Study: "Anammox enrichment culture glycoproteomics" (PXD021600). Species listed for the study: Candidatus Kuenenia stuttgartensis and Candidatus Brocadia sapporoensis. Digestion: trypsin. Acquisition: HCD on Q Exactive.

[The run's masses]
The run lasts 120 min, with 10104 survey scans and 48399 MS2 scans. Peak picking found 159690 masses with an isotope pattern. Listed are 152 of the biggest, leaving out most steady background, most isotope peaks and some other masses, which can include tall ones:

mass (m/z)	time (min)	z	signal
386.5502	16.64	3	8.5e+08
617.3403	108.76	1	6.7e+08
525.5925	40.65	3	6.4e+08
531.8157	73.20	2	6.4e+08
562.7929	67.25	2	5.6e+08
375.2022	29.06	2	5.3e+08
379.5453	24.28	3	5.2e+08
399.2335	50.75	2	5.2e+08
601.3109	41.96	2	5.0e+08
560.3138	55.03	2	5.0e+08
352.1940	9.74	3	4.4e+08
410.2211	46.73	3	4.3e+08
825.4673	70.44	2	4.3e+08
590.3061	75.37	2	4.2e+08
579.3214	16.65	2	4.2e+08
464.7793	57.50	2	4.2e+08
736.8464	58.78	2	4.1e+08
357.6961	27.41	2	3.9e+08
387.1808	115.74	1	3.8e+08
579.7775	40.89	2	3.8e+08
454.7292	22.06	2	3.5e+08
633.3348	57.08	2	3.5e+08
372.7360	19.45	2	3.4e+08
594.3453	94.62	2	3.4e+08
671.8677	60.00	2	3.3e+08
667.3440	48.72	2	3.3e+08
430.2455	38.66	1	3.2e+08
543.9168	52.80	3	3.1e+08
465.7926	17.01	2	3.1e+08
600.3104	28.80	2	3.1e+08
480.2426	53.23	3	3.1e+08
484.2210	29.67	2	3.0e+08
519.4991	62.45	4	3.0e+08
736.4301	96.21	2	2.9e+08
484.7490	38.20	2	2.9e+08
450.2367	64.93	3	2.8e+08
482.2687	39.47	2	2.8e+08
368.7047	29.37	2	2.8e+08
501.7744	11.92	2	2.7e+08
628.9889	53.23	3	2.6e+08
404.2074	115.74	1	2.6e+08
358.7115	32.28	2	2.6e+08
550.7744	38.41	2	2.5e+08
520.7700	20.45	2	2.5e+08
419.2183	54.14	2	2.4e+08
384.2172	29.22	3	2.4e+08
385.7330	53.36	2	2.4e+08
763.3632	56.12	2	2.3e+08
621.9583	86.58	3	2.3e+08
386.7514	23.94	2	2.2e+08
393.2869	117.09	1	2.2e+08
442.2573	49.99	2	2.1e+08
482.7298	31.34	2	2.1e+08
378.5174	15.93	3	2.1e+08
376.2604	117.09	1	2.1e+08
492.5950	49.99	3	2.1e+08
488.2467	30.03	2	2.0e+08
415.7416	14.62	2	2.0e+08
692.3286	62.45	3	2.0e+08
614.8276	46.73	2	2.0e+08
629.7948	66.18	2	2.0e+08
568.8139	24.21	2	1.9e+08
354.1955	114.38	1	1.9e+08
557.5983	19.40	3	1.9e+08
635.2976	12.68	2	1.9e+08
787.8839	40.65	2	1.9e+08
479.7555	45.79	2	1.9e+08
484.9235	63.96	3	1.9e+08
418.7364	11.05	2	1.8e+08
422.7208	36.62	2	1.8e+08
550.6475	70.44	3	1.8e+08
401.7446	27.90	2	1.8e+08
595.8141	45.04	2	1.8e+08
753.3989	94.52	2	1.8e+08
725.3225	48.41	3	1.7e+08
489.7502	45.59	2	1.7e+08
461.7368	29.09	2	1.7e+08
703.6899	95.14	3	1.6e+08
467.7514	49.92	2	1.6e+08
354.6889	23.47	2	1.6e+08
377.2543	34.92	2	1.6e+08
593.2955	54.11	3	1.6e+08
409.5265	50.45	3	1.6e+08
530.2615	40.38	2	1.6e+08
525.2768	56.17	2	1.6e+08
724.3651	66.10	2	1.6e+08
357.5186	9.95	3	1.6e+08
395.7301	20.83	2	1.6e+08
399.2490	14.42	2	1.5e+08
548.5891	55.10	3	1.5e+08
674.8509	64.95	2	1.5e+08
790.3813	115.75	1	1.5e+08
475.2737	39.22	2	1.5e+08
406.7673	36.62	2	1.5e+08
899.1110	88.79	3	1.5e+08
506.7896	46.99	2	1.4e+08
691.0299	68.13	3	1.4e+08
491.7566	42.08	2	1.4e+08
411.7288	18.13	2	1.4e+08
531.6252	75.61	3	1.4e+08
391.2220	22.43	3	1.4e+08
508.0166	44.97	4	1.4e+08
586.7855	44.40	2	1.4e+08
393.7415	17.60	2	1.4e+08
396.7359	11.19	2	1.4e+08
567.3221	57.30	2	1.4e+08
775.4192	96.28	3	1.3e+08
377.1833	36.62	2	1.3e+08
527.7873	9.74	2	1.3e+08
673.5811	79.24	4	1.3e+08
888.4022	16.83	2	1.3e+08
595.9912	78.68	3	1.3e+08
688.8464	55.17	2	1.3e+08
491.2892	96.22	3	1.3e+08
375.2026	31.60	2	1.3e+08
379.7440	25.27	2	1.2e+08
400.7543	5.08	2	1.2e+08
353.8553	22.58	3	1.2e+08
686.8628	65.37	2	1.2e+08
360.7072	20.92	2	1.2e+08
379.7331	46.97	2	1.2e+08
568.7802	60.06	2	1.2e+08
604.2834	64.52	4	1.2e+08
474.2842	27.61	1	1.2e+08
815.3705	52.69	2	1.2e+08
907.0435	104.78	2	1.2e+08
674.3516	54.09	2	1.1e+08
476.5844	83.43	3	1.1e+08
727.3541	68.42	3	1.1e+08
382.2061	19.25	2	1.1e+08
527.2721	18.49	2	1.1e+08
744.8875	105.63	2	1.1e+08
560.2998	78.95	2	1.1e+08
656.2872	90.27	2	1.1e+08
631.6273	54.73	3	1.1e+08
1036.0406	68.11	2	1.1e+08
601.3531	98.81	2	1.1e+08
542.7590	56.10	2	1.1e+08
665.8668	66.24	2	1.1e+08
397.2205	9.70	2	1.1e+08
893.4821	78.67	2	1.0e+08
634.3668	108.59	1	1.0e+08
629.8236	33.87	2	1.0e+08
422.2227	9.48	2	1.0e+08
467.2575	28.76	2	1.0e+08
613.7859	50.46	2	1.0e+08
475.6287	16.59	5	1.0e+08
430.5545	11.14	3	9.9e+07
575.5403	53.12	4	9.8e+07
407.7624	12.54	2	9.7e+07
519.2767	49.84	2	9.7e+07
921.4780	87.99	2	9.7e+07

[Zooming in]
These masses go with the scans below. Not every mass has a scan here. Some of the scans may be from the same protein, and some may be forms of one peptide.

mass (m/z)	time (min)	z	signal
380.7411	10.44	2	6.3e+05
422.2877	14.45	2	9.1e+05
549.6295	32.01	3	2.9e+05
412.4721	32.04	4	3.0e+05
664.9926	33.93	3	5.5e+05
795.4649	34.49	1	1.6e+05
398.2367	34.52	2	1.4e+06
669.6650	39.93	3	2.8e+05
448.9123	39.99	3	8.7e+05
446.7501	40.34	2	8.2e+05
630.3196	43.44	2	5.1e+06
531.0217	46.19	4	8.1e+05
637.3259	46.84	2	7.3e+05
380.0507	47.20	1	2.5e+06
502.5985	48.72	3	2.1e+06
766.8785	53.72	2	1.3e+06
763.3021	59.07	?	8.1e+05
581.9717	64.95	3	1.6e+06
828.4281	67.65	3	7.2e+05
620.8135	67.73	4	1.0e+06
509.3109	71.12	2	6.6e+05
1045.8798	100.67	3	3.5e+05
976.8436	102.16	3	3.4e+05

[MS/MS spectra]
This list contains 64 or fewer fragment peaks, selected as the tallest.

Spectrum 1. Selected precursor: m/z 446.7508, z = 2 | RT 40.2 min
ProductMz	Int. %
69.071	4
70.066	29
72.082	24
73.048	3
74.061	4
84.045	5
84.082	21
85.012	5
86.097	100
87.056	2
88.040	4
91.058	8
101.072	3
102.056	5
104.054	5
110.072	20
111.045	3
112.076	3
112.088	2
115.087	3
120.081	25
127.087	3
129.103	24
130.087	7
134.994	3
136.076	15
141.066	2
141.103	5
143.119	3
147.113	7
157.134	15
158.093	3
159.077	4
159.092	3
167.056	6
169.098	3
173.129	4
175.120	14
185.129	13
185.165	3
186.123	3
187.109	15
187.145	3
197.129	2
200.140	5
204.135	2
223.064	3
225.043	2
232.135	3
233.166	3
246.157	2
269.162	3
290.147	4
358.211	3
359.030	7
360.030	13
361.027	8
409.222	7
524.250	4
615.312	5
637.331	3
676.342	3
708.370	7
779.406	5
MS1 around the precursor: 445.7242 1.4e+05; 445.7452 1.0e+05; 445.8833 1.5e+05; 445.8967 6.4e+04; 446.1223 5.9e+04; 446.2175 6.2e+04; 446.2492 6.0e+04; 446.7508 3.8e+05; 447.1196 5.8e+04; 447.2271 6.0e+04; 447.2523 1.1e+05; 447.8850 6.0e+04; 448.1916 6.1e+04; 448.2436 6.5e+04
Assignment: IAALDYAR, 99%
Peak identities: 175.12 = y1, 246.16 = y2, 409.22 = y3, 524.25 = y4, 637.33 = y5, 708.37 = y6, 779.41 = y7, 185.13 = b2, 158.09 = y1-17, 157.13 = a2, 86.10 = L/I immonium, 88.04 = D immonium, 112.09 = R-17 immonium, 136.08 = Y immonium

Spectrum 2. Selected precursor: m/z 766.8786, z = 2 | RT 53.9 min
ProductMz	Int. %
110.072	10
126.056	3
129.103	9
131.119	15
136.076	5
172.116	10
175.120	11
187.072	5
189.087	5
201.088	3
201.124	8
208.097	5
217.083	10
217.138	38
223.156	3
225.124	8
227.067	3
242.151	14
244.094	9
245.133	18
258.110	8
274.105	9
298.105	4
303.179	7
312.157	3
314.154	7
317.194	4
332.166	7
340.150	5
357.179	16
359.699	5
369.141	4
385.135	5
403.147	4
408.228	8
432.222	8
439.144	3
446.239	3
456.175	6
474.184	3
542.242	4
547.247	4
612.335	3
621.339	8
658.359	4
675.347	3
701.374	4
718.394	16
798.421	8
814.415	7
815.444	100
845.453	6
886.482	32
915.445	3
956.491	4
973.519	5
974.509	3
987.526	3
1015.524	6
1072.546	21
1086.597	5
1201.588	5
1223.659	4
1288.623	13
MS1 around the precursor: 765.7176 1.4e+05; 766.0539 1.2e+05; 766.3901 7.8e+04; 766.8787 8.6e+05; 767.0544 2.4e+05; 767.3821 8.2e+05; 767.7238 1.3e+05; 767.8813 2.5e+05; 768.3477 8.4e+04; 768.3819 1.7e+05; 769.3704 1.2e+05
Assignment: MLSEGEAPPPTFTR, 99%
Peak identities: 175.12 = y1, 621.34 = y5, 718.39 = y6, 815.44 = y7, 408.23 = y7^2, 886.48 = y8, 1015.52 = y9, 1072.55 = y10, 1201.59 = y11, 1288.62 = y12, 245.13 = b2, 332.17 = b3, 798.42 = y7-17, 314.15 = b3-18, 217.14 = a2, 187.07 = int. EG, 189.09 = int. SE-28, 201.09 = int. EA, 201.12 = int. LS, 217.08 = int. SE, 258.11 = int. GEA, 274.11 = int. SEG, 403.15 = int. SEGE

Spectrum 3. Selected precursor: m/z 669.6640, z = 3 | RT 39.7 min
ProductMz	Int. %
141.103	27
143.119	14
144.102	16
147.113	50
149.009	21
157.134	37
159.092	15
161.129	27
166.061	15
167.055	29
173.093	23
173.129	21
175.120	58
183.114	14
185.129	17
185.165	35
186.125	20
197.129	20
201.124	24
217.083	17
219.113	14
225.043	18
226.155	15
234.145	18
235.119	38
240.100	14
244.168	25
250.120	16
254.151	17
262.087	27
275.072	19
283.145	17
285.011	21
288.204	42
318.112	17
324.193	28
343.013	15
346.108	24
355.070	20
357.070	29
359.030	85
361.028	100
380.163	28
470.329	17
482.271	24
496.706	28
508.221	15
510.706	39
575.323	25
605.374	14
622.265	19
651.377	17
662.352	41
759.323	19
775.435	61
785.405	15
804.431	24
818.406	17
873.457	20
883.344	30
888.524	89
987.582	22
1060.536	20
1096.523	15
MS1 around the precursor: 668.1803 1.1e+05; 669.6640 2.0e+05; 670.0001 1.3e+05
Assignment: TC(+57.02)PHDSANHVILSGTE(+14.02)VR, 35%
Peak identities: 175.12 = y1, 575.32 = y5, 662.35 = y6, 775.44 = y7, 888.52 = y8, 987.58 = y9, 873.46 = y16^2, 262.09 = b2, 883.34 = b8, 510.71 = b9^2, 508.22 = int. PHDSA, 622.27 = int. PHDSAN

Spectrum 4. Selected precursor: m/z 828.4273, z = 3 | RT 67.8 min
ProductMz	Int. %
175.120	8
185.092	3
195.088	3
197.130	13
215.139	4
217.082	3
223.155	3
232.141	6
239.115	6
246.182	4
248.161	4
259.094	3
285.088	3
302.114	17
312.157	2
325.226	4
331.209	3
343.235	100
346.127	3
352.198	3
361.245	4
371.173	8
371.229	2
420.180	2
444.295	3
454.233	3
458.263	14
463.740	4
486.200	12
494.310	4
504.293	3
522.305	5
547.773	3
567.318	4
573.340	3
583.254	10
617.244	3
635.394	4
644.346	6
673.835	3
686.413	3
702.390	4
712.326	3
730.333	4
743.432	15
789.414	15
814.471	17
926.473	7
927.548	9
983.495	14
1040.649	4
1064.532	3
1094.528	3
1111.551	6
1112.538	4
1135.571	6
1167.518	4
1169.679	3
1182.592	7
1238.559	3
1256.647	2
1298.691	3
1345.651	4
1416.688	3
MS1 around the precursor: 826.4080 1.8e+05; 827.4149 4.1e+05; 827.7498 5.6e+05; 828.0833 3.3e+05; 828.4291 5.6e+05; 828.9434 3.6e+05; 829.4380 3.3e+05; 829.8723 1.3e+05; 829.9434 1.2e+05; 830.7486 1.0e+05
Assignment: LGITHIDNAEAYAQGHSEELVGR picked at isotope +3, 90%
Peak identities: 175.12 = y1, 232.14 = y2, 331.21 = y3, 444.30 = y4, 573.34 = y5, 702.39 = y6, 789.41 = y7, 926.47 = y8, 463.74 = y8^2, 983.50 = y9, 1111.55 = y10, 1182.59 = y11, 1345.65 = y12, 1416.69 = y13, 522.31 = b5, 635.39 = b6, 1064.53 = b10, 1135.57 = b11, 1094.53 = y10-17, 547.77 = y10-17^2, 504.29 = b5-18, 494.31 = a5, 346.13 = int. SEE, 352.20 = int. ITH

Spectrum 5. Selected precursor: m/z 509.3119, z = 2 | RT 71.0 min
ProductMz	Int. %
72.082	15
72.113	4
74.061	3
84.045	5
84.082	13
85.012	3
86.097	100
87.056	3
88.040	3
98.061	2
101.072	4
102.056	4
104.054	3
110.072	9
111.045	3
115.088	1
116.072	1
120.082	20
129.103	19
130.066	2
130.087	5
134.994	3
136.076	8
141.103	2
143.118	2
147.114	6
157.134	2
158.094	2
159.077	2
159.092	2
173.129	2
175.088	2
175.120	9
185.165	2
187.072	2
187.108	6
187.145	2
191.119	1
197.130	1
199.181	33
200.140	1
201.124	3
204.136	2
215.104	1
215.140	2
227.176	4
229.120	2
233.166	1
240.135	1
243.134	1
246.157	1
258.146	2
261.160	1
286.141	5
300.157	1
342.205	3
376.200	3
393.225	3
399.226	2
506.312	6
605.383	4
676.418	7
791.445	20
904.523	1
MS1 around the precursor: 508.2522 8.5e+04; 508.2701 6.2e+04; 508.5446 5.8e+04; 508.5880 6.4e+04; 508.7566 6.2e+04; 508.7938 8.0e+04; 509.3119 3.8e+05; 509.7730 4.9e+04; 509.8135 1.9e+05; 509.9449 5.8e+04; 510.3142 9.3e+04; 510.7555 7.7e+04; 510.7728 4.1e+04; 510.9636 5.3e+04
Assignment: LIDAVIFAR, 99%
Peak identities: 175.12 = y1, 246.16 = y2, 393.23 = y3, 506.31 = y4, 605.38 = y5, 676.42 = y6, 791.45 = y7, 904.52 = y8, 227.18 = b2, 342.21 = b3, 158.09 = y1-17, 376.20 = y3-17, 199.18 = a2, 159.08 = int. DA-28, 187.07 = int. DA, 201.12 = int. ID-28, 229.12 = int. ID, 233.17 = int. IF-28, 261.16 = int. IF, 286.14 = int. DAV, 300.16 = int. IDA, 399.23 = int. IDAV, 72.08 = V immonium, 86.10 = L/I immonium, 88.04 = D immonium, 120.08 = F immonium

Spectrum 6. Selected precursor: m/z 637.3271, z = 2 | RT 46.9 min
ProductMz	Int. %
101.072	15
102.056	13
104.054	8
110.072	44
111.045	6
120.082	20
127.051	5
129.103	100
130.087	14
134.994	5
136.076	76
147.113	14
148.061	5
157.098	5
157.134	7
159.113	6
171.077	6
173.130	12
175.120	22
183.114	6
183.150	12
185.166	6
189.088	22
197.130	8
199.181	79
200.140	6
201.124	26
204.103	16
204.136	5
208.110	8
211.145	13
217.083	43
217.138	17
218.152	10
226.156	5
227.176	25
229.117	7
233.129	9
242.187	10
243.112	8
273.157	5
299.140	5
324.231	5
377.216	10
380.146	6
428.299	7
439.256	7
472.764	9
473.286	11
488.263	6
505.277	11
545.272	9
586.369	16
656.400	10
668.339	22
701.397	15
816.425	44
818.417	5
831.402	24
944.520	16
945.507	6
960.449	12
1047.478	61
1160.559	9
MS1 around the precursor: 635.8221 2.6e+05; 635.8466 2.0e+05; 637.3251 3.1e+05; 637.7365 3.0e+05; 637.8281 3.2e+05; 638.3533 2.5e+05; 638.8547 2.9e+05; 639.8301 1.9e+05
Assignment: ILSEYYQSTR(+14.02), 40%
Peak identities: 377.22 = y3, 505.28 = y4, 668.34 = y5, 831.40 = y6, 960.45 = y7, 1047.48 = y8, 1160.56 = y9, 227.18 = b2, 273.16 = y2-17, 199.18 = a2, 380.15 = int. SEY, 101.07 = Q immonium, 102.06 = E immonium, 136.08 = Y immonium

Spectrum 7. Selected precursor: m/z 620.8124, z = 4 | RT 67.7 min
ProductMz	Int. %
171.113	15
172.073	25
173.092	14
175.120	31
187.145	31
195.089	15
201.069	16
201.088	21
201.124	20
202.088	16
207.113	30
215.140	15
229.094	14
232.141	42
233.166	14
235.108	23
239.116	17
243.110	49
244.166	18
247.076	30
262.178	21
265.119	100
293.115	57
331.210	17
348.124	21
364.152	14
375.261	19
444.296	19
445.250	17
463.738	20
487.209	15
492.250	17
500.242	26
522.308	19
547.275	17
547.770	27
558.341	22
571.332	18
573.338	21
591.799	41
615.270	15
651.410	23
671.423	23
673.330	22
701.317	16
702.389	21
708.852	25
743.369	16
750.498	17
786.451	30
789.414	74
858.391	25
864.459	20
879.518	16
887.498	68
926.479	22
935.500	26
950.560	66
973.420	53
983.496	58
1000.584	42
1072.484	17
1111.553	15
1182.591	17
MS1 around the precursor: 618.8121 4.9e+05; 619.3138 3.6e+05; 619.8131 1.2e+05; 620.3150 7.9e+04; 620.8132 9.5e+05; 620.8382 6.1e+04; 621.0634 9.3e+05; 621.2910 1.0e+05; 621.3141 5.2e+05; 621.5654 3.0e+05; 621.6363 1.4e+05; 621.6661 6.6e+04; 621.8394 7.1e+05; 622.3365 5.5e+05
Assignment: LGITHIDNAEAYAQGHSEELVGR, 99%
Peak identities: 175.12 = y1, 232.14 = y2, 331.21 = y3, 444.30 = y4, 573.34 = y5, 789.41 = y7, 926.48 = y8, 463.74 = y8^2, 983.50 = y9, 492.25 = y9^2, 1111.55 = y10, 1182.59 = y11, 591.80 = y11^2, 673.33 = y12^2, 708.85 = y13^2, 171.11 = b2, 522.31 = b5, 864.46 = b8, 935.50 = b9, 547.28 = y10-18^2, 547.77 = y10-17^2, 364.15 = int. EAY

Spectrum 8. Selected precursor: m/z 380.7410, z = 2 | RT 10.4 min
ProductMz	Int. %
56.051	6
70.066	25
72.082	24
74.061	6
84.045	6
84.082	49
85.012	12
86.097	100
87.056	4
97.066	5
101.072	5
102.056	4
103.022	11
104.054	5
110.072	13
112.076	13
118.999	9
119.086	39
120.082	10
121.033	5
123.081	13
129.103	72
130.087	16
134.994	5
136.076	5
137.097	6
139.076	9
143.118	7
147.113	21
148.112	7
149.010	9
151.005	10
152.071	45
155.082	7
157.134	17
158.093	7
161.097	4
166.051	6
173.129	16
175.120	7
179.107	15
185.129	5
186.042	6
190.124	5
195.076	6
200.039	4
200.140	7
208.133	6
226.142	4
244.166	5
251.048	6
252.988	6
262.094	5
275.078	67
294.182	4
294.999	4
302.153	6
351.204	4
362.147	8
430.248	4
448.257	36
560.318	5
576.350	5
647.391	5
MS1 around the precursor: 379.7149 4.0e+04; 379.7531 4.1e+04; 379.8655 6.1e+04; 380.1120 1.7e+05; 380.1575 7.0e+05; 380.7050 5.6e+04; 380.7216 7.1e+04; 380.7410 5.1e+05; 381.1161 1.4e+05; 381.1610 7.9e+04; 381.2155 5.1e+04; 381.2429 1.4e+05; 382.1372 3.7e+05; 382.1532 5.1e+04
Assignment: LAKPGFK, 99%
Peak identities: 147.11 = y1, 294.18 = y2, 351.20 = y3, 448.26 = y4, 576.35 = y5, 647.39 = y6, 185.13 = b2, 129.10 = y1-18, 130.09 = y1-17, 430.25 = y4-18, 157.13 = a2, 302.15 = int. PGF, 70.07 = P immonium, 84.08 = K-17 immonium, 86.10 = L/I immonium, 120.08 = F immonium

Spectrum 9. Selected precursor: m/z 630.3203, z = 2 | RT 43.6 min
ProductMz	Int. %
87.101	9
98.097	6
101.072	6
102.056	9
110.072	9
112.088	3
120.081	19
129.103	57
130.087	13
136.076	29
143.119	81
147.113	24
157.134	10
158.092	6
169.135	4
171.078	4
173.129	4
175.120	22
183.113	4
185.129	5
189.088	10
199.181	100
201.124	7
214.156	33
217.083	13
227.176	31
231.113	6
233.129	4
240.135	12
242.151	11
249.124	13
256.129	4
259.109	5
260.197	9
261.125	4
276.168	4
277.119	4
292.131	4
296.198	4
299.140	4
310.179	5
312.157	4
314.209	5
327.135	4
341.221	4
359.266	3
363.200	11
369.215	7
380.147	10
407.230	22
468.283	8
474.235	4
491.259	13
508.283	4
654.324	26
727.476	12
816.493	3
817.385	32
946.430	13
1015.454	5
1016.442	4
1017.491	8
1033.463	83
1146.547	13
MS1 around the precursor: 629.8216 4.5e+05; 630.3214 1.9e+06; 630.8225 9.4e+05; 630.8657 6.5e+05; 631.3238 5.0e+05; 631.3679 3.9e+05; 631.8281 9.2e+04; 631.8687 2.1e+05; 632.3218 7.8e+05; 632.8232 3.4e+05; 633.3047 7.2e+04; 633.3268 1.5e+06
Assignment: ILSEYYQSTR, 99%
Peak identities: 175.12 = y1, 276.17 = y2, 363.20 = y3, 491.26 = y4, 654.32 = y5, 817.39 = y6, 946.43 = y7, 1033.46 = y8, 1146.55 = y9, 227.18 = b2, 314.21 = b3, 158.09 = y1-17, 474.24 = y4-17, 1015.45 = y8-18, 1016.44 = y8-17, 296.20 = b3-18, 199.18 = a2, 171.08 = int. ST-18, 173.13 = int. LS-28, 183.11 = int. LS-18, 189.09 = int. ST, 201.12 = int. LS, 217.08 = int. SE, 292.13 = int. YQ, 299.14 = int. YY-28, 327.14 = int. YY, 380.15 = int. SEY, 101.07 = Q immonium, 102.06 = E immonium, 112.09 = R-17 immonium, 136.08 = Y immonium

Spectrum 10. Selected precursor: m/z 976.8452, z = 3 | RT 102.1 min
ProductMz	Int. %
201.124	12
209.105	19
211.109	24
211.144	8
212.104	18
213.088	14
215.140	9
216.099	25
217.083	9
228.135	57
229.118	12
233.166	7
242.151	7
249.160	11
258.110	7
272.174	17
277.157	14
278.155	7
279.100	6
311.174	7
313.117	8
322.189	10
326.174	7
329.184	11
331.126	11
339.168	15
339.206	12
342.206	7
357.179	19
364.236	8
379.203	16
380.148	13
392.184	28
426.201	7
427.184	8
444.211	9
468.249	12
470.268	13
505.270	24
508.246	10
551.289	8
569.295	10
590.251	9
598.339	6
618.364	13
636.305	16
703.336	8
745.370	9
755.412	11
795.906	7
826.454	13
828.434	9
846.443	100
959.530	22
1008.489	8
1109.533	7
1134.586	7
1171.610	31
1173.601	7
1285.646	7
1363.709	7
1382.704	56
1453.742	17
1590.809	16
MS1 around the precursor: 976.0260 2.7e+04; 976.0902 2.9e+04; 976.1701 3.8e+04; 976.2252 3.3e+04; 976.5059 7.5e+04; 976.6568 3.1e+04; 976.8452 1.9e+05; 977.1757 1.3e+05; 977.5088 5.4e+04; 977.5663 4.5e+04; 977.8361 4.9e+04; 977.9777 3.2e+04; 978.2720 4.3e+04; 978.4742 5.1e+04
Assignment: LNTDYIDLYLIHAPNPDIPIQETMK picked at isotope +1, 99%
Peak identities: 278.16 = y2, 379.20 = y3, 508.25 = y4, 636.31 = y5, 846.44 = y7, 959.53 = y8, 1171.61 = y10, 1285.65 = y11, 1382.70 = y12, 1453.74 = y13, 1590.81 = y14, 795.91 = y14^2, 228.14 = b2, 329.18 = b3, 444.21 = b4, 828.43 = y7-18, 211.11 = b2-17, 311.17 = b3-18, 426.20 = b4-18, 427.18 = b4-17, 590.25 = b5-17, 703.34 = b6-17, 201.12 = int. ID-28, 209.11 = int. HA, 211.14 = int. IP, 212.10 = int. PN, 213.09 = int. PD, 216.10 = int. NT, 217.08 = int. TD, 229.12 = int. ID, 242.15 = int. IQ, 249.16 = int. YI-28, 258.11 = int. QE, 277.16 = int. YI, 279.10 = int. DY, 313.12 = int. NTD-18, 322.19 = int. IHA, 326.17 = int. PDI, 331.13 = int. NTD, 339.21 = int. PIQ, 342.21 = int. IDL, 364.24 = int. LIH, 380.15 = int. TDY, 392.18 = int. DYI, 468.25 = int. PIQE, 505.27 = int. YIDL, 569.30 = int. PIQET

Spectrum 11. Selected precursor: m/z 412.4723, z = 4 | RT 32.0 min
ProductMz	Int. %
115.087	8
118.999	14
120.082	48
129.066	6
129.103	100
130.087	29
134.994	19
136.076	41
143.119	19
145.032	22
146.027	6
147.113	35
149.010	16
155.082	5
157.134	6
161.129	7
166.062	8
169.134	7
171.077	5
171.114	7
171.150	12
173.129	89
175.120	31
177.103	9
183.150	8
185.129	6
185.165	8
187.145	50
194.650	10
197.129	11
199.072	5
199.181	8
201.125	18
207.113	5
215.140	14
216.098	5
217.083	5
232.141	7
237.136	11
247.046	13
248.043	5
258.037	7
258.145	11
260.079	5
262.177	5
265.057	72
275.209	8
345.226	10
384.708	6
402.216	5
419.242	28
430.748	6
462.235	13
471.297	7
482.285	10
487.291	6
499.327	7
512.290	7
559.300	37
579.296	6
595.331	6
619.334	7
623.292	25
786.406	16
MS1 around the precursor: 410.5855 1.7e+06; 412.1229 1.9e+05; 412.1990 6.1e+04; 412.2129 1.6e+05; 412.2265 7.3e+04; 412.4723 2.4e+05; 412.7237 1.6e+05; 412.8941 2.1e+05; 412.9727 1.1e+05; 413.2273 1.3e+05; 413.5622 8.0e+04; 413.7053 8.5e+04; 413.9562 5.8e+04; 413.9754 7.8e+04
Assignment: NELTTDIKNDDIKK, 90%
Peak identities: 147.11 = y1, 275.21 = y2, 194.65 = y3^2, 430.75 = y7^2, 487.29 = y8^2, 595.33 = y10^2, 129.10 = y1-18, 130.09 = y1-17, 216.10 = a2

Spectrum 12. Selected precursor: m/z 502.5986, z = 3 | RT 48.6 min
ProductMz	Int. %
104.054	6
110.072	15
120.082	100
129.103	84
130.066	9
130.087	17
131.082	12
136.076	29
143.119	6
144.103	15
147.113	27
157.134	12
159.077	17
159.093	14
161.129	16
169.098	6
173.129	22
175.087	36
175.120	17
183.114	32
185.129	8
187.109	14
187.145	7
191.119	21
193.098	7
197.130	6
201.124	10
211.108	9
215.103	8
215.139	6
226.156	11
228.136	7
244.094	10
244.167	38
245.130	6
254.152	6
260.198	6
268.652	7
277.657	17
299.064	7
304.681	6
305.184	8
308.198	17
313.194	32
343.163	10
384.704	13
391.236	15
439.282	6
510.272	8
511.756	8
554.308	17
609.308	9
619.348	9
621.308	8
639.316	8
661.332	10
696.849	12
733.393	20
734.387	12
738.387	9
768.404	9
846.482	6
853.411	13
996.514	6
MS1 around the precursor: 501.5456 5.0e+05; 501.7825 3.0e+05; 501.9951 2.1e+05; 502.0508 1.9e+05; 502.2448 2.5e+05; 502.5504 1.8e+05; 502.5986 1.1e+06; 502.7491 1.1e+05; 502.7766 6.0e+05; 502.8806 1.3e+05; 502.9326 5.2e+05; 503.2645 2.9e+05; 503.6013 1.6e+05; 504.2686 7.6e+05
Assignment: IAALDYARDENVR, 60%
Peak identities: 175.12 = y1, 511.76 = y8^2, 661.33 = y11^2, 696.85 = y12^2, 185.13 = b2, 157.13 = a2, 136.08 = Y immonium

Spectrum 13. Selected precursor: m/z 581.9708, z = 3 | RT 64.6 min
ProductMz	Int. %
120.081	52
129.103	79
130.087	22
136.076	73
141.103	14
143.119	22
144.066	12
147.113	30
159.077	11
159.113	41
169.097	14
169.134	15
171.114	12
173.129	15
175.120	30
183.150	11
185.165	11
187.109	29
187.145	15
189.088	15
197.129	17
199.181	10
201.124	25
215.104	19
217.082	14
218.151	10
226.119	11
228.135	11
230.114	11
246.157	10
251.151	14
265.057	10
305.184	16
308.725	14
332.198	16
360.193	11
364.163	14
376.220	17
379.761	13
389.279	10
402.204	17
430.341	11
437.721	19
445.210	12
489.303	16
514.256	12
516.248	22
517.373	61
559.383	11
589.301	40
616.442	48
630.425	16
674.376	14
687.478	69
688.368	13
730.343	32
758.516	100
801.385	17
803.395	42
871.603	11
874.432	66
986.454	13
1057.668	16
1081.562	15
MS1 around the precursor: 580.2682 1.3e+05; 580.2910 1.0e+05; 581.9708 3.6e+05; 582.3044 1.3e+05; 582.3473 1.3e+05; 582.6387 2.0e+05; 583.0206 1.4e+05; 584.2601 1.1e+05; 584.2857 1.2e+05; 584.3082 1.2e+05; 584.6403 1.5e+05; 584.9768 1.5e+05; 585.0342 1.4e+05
Assignment: VSPEHLSYDNLLASAK, 90%
Peak identities: 147.11 = y1, 218.15 = y2, 305.18 = y3, 376.22 = y4, 489.30 = y5, 1081.56 = y10, 187.11 = b2, 129.10 = y1-18, 130.09 = y1-17, 201.12 = y2-17, 169.10 = b2-18, 159.11 = a2, 230.11 = int. ASA, 364.16 = int. PEH, 136.08 = Y immonium

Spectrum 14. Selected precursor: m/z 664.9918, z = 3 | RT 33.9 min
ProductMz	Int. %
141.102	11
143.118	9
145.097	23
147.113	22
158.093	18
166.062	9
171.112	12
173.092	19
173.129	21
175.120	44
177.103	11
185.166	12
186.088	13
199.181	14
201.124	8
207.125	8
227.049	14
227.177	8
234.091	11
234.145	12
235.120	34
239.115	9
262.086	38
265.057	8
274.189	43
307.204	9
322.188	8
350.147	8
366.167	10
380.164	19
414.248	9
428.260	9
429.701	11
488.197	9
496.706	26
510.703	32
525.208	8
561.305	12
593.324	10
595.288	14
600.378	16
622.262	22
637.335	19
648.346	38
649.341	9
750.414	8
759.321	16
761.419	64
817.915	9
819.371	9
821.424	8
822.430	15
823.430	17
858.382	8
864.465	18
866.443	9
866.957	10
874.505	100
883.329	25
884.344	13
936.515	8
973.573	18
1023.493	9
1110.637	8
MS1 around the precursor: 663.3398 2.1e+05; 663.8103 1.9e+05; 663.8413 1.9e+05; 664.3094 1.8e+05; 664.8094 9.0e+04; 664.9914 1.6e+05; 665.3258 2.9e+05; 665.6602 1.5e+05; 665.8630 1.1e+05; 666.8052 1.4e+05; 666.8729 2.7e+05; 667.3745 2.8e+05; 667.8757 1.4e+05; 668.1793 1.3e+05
Assignment: TC(+57.02)PHDSANHVILSGTEVR, 99%
Peak identities: 175.12 = y1, 274.19 = y2, 561.31 = y5, 761.42 = y7, 874.51 = y8, 973.57 = y9, 1110.64 = y10, 817.92 = y15^2, 866.44 = y16^2, 262.09 = b2, 883.33 = b8, 510.70 = b9^2, 158.09 = y1-17, 234.09 = a2, 173.13 = int. LS-28, 186.09 = int. AN, 199.18 = int. IL-28, 201.12 = int. LS, 207.13 = int. PH-28, 227.18 = int. IL, 235.12 = int. PH, 350.15 = int. PHD, 622.26 = int. PHDSAN

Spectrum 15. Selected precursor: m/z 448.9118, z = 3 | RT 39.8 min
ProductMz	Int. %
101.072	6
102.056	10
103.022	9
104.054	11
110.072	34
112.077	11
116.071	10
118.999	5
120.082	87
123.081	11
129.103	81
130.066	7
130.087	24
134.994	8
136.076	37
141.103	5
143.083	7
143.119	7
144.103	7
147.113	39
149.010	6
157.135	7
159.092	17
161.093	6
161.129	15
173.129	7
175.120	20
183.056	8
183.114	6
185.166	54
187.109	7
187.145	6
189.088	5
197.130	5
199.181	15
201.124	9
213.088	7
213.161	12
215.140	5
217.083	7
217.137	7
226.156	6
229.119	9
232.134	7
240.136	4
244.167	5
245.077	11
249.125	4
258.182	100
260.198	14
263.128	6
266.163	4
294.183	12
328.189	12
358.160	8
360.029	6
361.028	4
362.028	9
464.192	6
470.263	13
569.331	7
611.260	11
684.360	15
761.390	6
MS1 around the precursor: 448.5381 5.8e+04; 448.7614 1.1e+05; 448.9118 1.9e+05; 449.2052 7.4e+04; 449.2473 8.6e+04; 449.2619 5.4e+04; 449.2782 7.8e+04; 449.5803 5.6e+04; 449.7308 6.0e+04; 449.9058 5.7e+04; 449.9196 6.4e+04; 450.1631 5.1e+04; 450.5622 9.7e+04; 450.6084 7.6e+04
Assignment: ILDELADKYHK, 60%
Peak identities: 147.11 = y1, 761.39 = y6, 129.10 = y1-18, 130.09 = y1-17, 266.16 = y2-18, 199.18 = a2, 102.06 = E immonium, 110.07 = H immonium, 136.08 = Y immonium

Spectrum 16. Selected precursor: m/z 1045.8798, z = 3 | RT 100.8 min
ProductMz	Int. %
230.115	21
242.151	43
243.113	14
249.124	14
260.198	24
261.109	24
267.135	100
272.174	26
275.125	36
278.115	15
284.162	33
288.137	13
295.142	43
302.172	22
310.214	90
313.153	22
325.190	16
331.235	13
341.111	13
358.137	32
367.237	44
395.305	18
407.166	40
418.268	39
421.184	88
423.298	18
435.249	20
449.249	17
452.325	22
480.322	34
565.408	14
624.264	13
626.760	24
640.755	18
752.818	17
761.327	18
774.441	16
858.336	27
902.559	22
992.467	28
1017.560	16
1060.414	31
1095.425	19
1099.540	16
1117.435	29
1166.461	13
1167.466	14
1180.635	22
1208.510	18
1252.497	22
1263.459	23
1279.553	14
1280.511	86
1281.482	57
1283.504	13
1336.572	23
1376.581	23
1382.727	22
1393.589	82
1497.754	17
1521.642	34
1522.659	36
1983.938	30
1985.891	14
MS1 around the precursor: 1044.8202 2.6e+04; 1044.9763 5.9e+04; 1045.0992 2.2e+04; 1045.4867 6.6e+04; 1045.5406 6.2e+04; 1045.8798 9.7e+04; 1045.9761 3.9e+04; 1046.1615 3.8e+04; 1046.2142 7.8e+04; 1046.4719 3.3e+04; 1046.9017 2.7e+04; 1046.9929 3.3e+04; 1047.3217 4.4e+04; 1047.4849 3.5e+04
Assignment: IPVIGLGTWTIGGGDEADTTYDKENISAIK picked at isotope +1, 90%
Peak identities: 260.20 = y2, 331.24 = y3, 418.27 = y4, 774.44 = y7, 1017.56 = y9, 1180.64 = y10, 1382.73 = y12, 1497.75 = y13, 1983.94 = y19, 992.47 = y19^2, 1099.54 = y21^2, 310.21 = b3, 423.30 = b4, 480.32 = b5, 395.31 = a4, 452.33 = a5, 367.24 = int. PVIG

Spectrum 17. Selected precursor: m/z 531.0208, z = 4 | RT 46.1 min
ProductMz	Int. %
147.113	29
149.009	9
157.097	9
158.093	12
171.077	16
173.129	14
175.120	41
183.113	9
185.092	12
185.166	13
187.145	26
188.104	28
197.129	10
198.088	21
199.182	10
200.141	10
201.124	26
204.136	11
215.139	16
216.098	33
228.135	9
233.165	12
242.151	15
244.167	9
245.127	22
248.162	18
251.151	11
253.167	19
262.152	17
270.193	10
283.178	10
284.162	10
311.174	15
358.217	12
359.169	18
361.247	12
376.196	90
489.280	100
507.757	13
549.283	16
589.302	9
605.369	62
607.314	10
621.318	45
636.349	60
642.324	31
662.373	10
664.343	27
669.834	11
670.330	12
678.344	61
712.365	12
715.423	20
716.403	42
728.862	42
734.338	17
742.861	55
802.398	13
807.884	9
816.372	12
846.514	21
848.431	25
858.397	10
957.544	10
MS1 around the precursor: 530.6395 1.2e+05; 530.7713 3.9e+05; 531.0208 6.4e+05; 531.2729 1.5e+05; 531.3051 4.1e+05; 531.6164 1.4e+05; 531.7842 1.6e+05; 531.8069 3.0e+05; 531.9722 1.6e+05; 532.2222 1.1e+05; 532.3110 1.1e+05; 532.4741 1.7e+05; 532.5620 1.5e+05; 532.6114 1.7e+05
Assignment: LRQEDTDRLNNEFINSR picked at isotope +1, 99%
Peak identities: 175.12 = y1, 262.15 = y2, 376.20 = y3, 489.28 = y4, 636.35 = y5, 270.19 = b2, 642.32 = b5, 858.40 = b7, 507.76 = b8^2, 621.32 = b10^2, 678.34 = b11^2, 742.86 = b12^2, 158.09 = y1-17, 245.13 = y2-17, 359.17 = y3-17, 253.17 = b2-17, 807.88 = b13-17^2, 200.14 = int. LN-28, 228.14 = int. LN

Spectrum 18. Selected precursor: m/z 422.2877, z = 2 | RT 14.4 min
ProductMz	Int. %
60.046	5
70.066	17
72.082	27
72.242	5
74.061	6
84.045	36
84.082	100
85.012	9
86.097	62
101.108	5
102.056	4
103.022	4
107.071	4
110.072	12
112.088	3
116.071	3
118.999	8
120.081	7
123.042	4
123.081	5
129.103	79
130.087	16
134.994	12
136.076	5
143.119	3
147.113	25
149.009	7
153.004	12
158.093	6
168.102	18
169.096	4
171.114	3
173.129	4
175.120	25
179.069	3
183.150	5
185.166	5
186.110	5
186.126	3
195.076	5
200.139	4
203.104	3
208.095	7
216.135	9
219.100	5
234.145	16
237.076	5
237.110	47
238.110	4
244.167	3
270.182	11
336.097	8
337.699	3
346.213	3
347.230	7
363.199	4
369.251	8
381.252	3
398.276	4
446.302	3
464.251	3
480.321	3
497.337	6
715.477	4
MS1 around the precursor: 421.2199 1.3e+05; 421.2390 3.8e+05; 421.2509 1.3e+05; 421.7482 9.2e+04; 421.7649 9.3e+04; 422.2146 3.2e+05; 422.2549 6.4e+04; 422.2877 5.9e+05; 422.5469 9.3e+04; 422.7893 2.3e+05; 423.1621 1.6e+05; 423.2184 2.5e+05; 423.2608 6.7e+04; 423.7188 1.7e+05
Assignment: KGIVVISK, 99%
Peak identities: 147.11 = y1, 234.15 = y2, 347.23 = y3, 446.30 = y4, 715.48 = y7, 186.13 = b2, 398.28 = b4, 497.34 = b5, 129.10 = y1-18, 130.09 = y1-17, 216.14 = y2-18, 169.10 = b2-17, 381.25 = b4-17, 480.32 = b5-17, 101.11 = a1, 270.18 = int. GIV, 369.25 = int. GIVV, 60.05 = S immonium, 72.08 = V immonium, 84.08 = K-17 immonium, 86.10 = L/I immonium

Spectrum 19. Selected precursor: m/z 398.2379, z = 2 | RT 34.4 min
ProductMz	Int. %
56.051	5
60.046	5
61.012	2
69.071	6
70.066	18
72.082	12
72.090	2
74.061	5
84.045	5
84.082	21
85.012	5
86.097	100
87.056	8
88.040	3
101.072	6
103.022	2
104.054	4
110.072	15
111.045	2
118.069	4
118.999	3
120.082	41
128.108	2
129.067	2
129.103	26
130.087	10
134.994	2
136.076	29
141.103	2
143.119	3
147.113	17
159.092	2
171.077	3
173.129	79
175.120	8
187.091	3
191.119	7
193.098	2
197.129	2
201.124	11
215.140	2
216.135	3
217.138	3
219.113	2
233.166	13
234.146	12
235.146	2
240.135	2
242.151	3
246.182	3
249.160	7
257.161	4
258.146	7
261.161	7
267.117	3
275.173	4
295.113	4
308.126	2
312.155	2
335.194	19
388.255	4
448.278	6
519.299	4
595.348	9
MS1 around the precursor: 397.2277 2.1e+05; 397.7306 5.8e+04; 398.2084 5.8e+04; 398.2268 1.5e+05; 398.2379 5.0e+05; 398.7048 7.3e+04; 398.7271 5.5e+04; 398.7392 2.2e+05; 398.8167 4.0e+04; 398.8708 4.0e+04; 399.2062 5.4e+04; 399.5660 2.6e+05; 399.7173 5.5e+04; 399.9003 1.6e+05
Assignment: SLFITSK, 99%
Peak identities: 147.11 = y1, 234.15 = y2, 335.19 = y3, 448.28 = y4, 595.35 = y5, 201.12 = b2, 129.10 = y1-18, 130.09 = y1-17, 216.14 = y2-18, 60.05 = a1, 173.13 = a2, 197.13 = int. IT-18, 215.14 = int. IT, 233.17 = int. LF-28, 261.16 = int. LF, 74.06 = T immonium, 84.08 = K-17 immonium, 86.10 = L/I immonium, 120.08 = F immonium, 235.15 = y2 iso1

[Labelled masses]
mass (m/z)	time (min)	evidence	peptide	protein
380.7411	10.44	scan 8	LAKPGFK	Putative 2,5-didehydrogluconate reductase (2-dehydro-D-gluconate-forming) (Q1PV10)
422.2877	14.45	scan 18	KGIVVISK	Putative 2,5-didehydrogluconate reductase (2-dehydro-D-gluconate-forming) (Q1PV10)
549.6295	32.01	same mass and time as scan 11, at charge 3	NELTTDIKNDDIKK	Putative membrane protein (Q1PY56)
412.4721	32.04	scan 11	NELTTDIKNDDIKK	Putative membrane protein (Q1PY56)
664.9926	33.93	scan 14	TC(+57.02)PHDSANHVILSGTEVR	sat
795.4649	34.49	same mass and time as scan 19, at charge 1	SLFITSK	Putative 2,5-didehydrogluconate reductase (2-dehydro-D-gluconate-forming) (Q1PV10)
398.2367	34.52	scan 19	SLFITSK	Putative 2,5-didehydrogluconate reductase (2-dehydro-D-gluconate-forming) (Q1PV10)
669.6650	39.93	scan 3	TC(+57.02)PHDSANHVILSGTE(+14.02)VR (only a guess)	sat, if the peptide is right
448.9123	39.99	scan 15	ILDELADKYHK (uncertain)	Putative 2,5-didehydrogluconate reductase (2-dehydro-D-gluconate-forming) (Q1PV10), if the peptide is right
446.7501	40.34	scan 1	IAALDYAR	Putative membrane protein (Q1PY56)
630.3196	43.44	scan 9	ILSEYYQSTR	sat
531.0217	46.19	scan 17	LRQEDTDRLNNEFINSR picked at isotope +1	Putative 2,5-didehydrogluconate reductase (2-dehydro-D-gluconate-forming) (Q1PV10)
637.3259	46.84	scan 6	ILSEYYQSTR(+14.02) (only a guess)	sat, if the peptide is right
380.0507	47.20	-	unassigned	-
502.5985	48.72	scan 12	IAALDYARDENVR (uncertain)	Putative membrane protein (Q1PY56), if the peptide is right
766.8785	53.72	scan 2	MLSEGEAPPPTFTR	sat
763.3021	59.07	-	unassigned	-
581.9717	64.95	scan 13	VSPEHLSYDNLLASAK	Putative 2,5-didehydrogluconate reductase (2-dehydro-D-gluconate-forming) (Q1PV10)
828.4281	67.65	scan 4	LGITHIDNAEAYAQGHSEELVGR picked at isotope +3	Putative 2,5-didehydrogluconate reductase (2-dehydro-D-gluconate-forming) (Q1PV10)
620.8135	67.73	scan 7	LGITHIDNAEAYAQGHSEELVGR	Putative 2,5-didehydrogluconate reductase (2-dehydro-D-gluconate-forming) (Q1PV10)
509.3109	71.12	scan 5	LIDAVIFAR	Putative membrane protein (Q1PY56)
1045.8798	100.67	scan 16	IPVIGLGTWTIGGGDEADTTYDKENISAIK picked at isotope +1	Putative 2,5-didehydrogluconate reductase (2-dehydro-D-gluconate-forming) (Q1PV10)
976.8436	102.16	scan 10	LNTDYIDLYLIHAPNPDIPIQETMK picked at isotope +1	Putative 2,5-didehydrogluconate reductase (2-dehydro-D-gluconate-forming) (Q1PV10)

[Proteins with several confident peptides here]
- Scans 1, 5 and 11: 3 peptides of Putative membrane protein (KsCSTR_02660, Q1PY56, Kuenenia stuttgartiensis). These scans cover residues 116-123, 129-137 and 371-384 of its 401 residues. Scan 12 may belong here too.
- Scans 2, 9 and 14: 3 peptides of Sulfate adenylyltransferase (sat, Q1Q354, Kuenenia stuttgartiensis). These scans cover residues 342-359, 361-374 and 380-389 of its 389 residues. Scans 3 and 6 may belong here too.
- Scans 4, 7, 8, 10, 13, 16, 17, 18 and 19: 8 peptides of Putative 2,5-didehydrogluconate reductase (2-dehydro-D-gluconate-forming) (KsCSTR_01390, Q1PV10, Kuenenia stuttgartiensis). These scans cover residues 12-41, 46-68, 77-99, 105-129, 211-217, 242-249 and 267-283 of its 284 residues. Scan 15 may belong here too.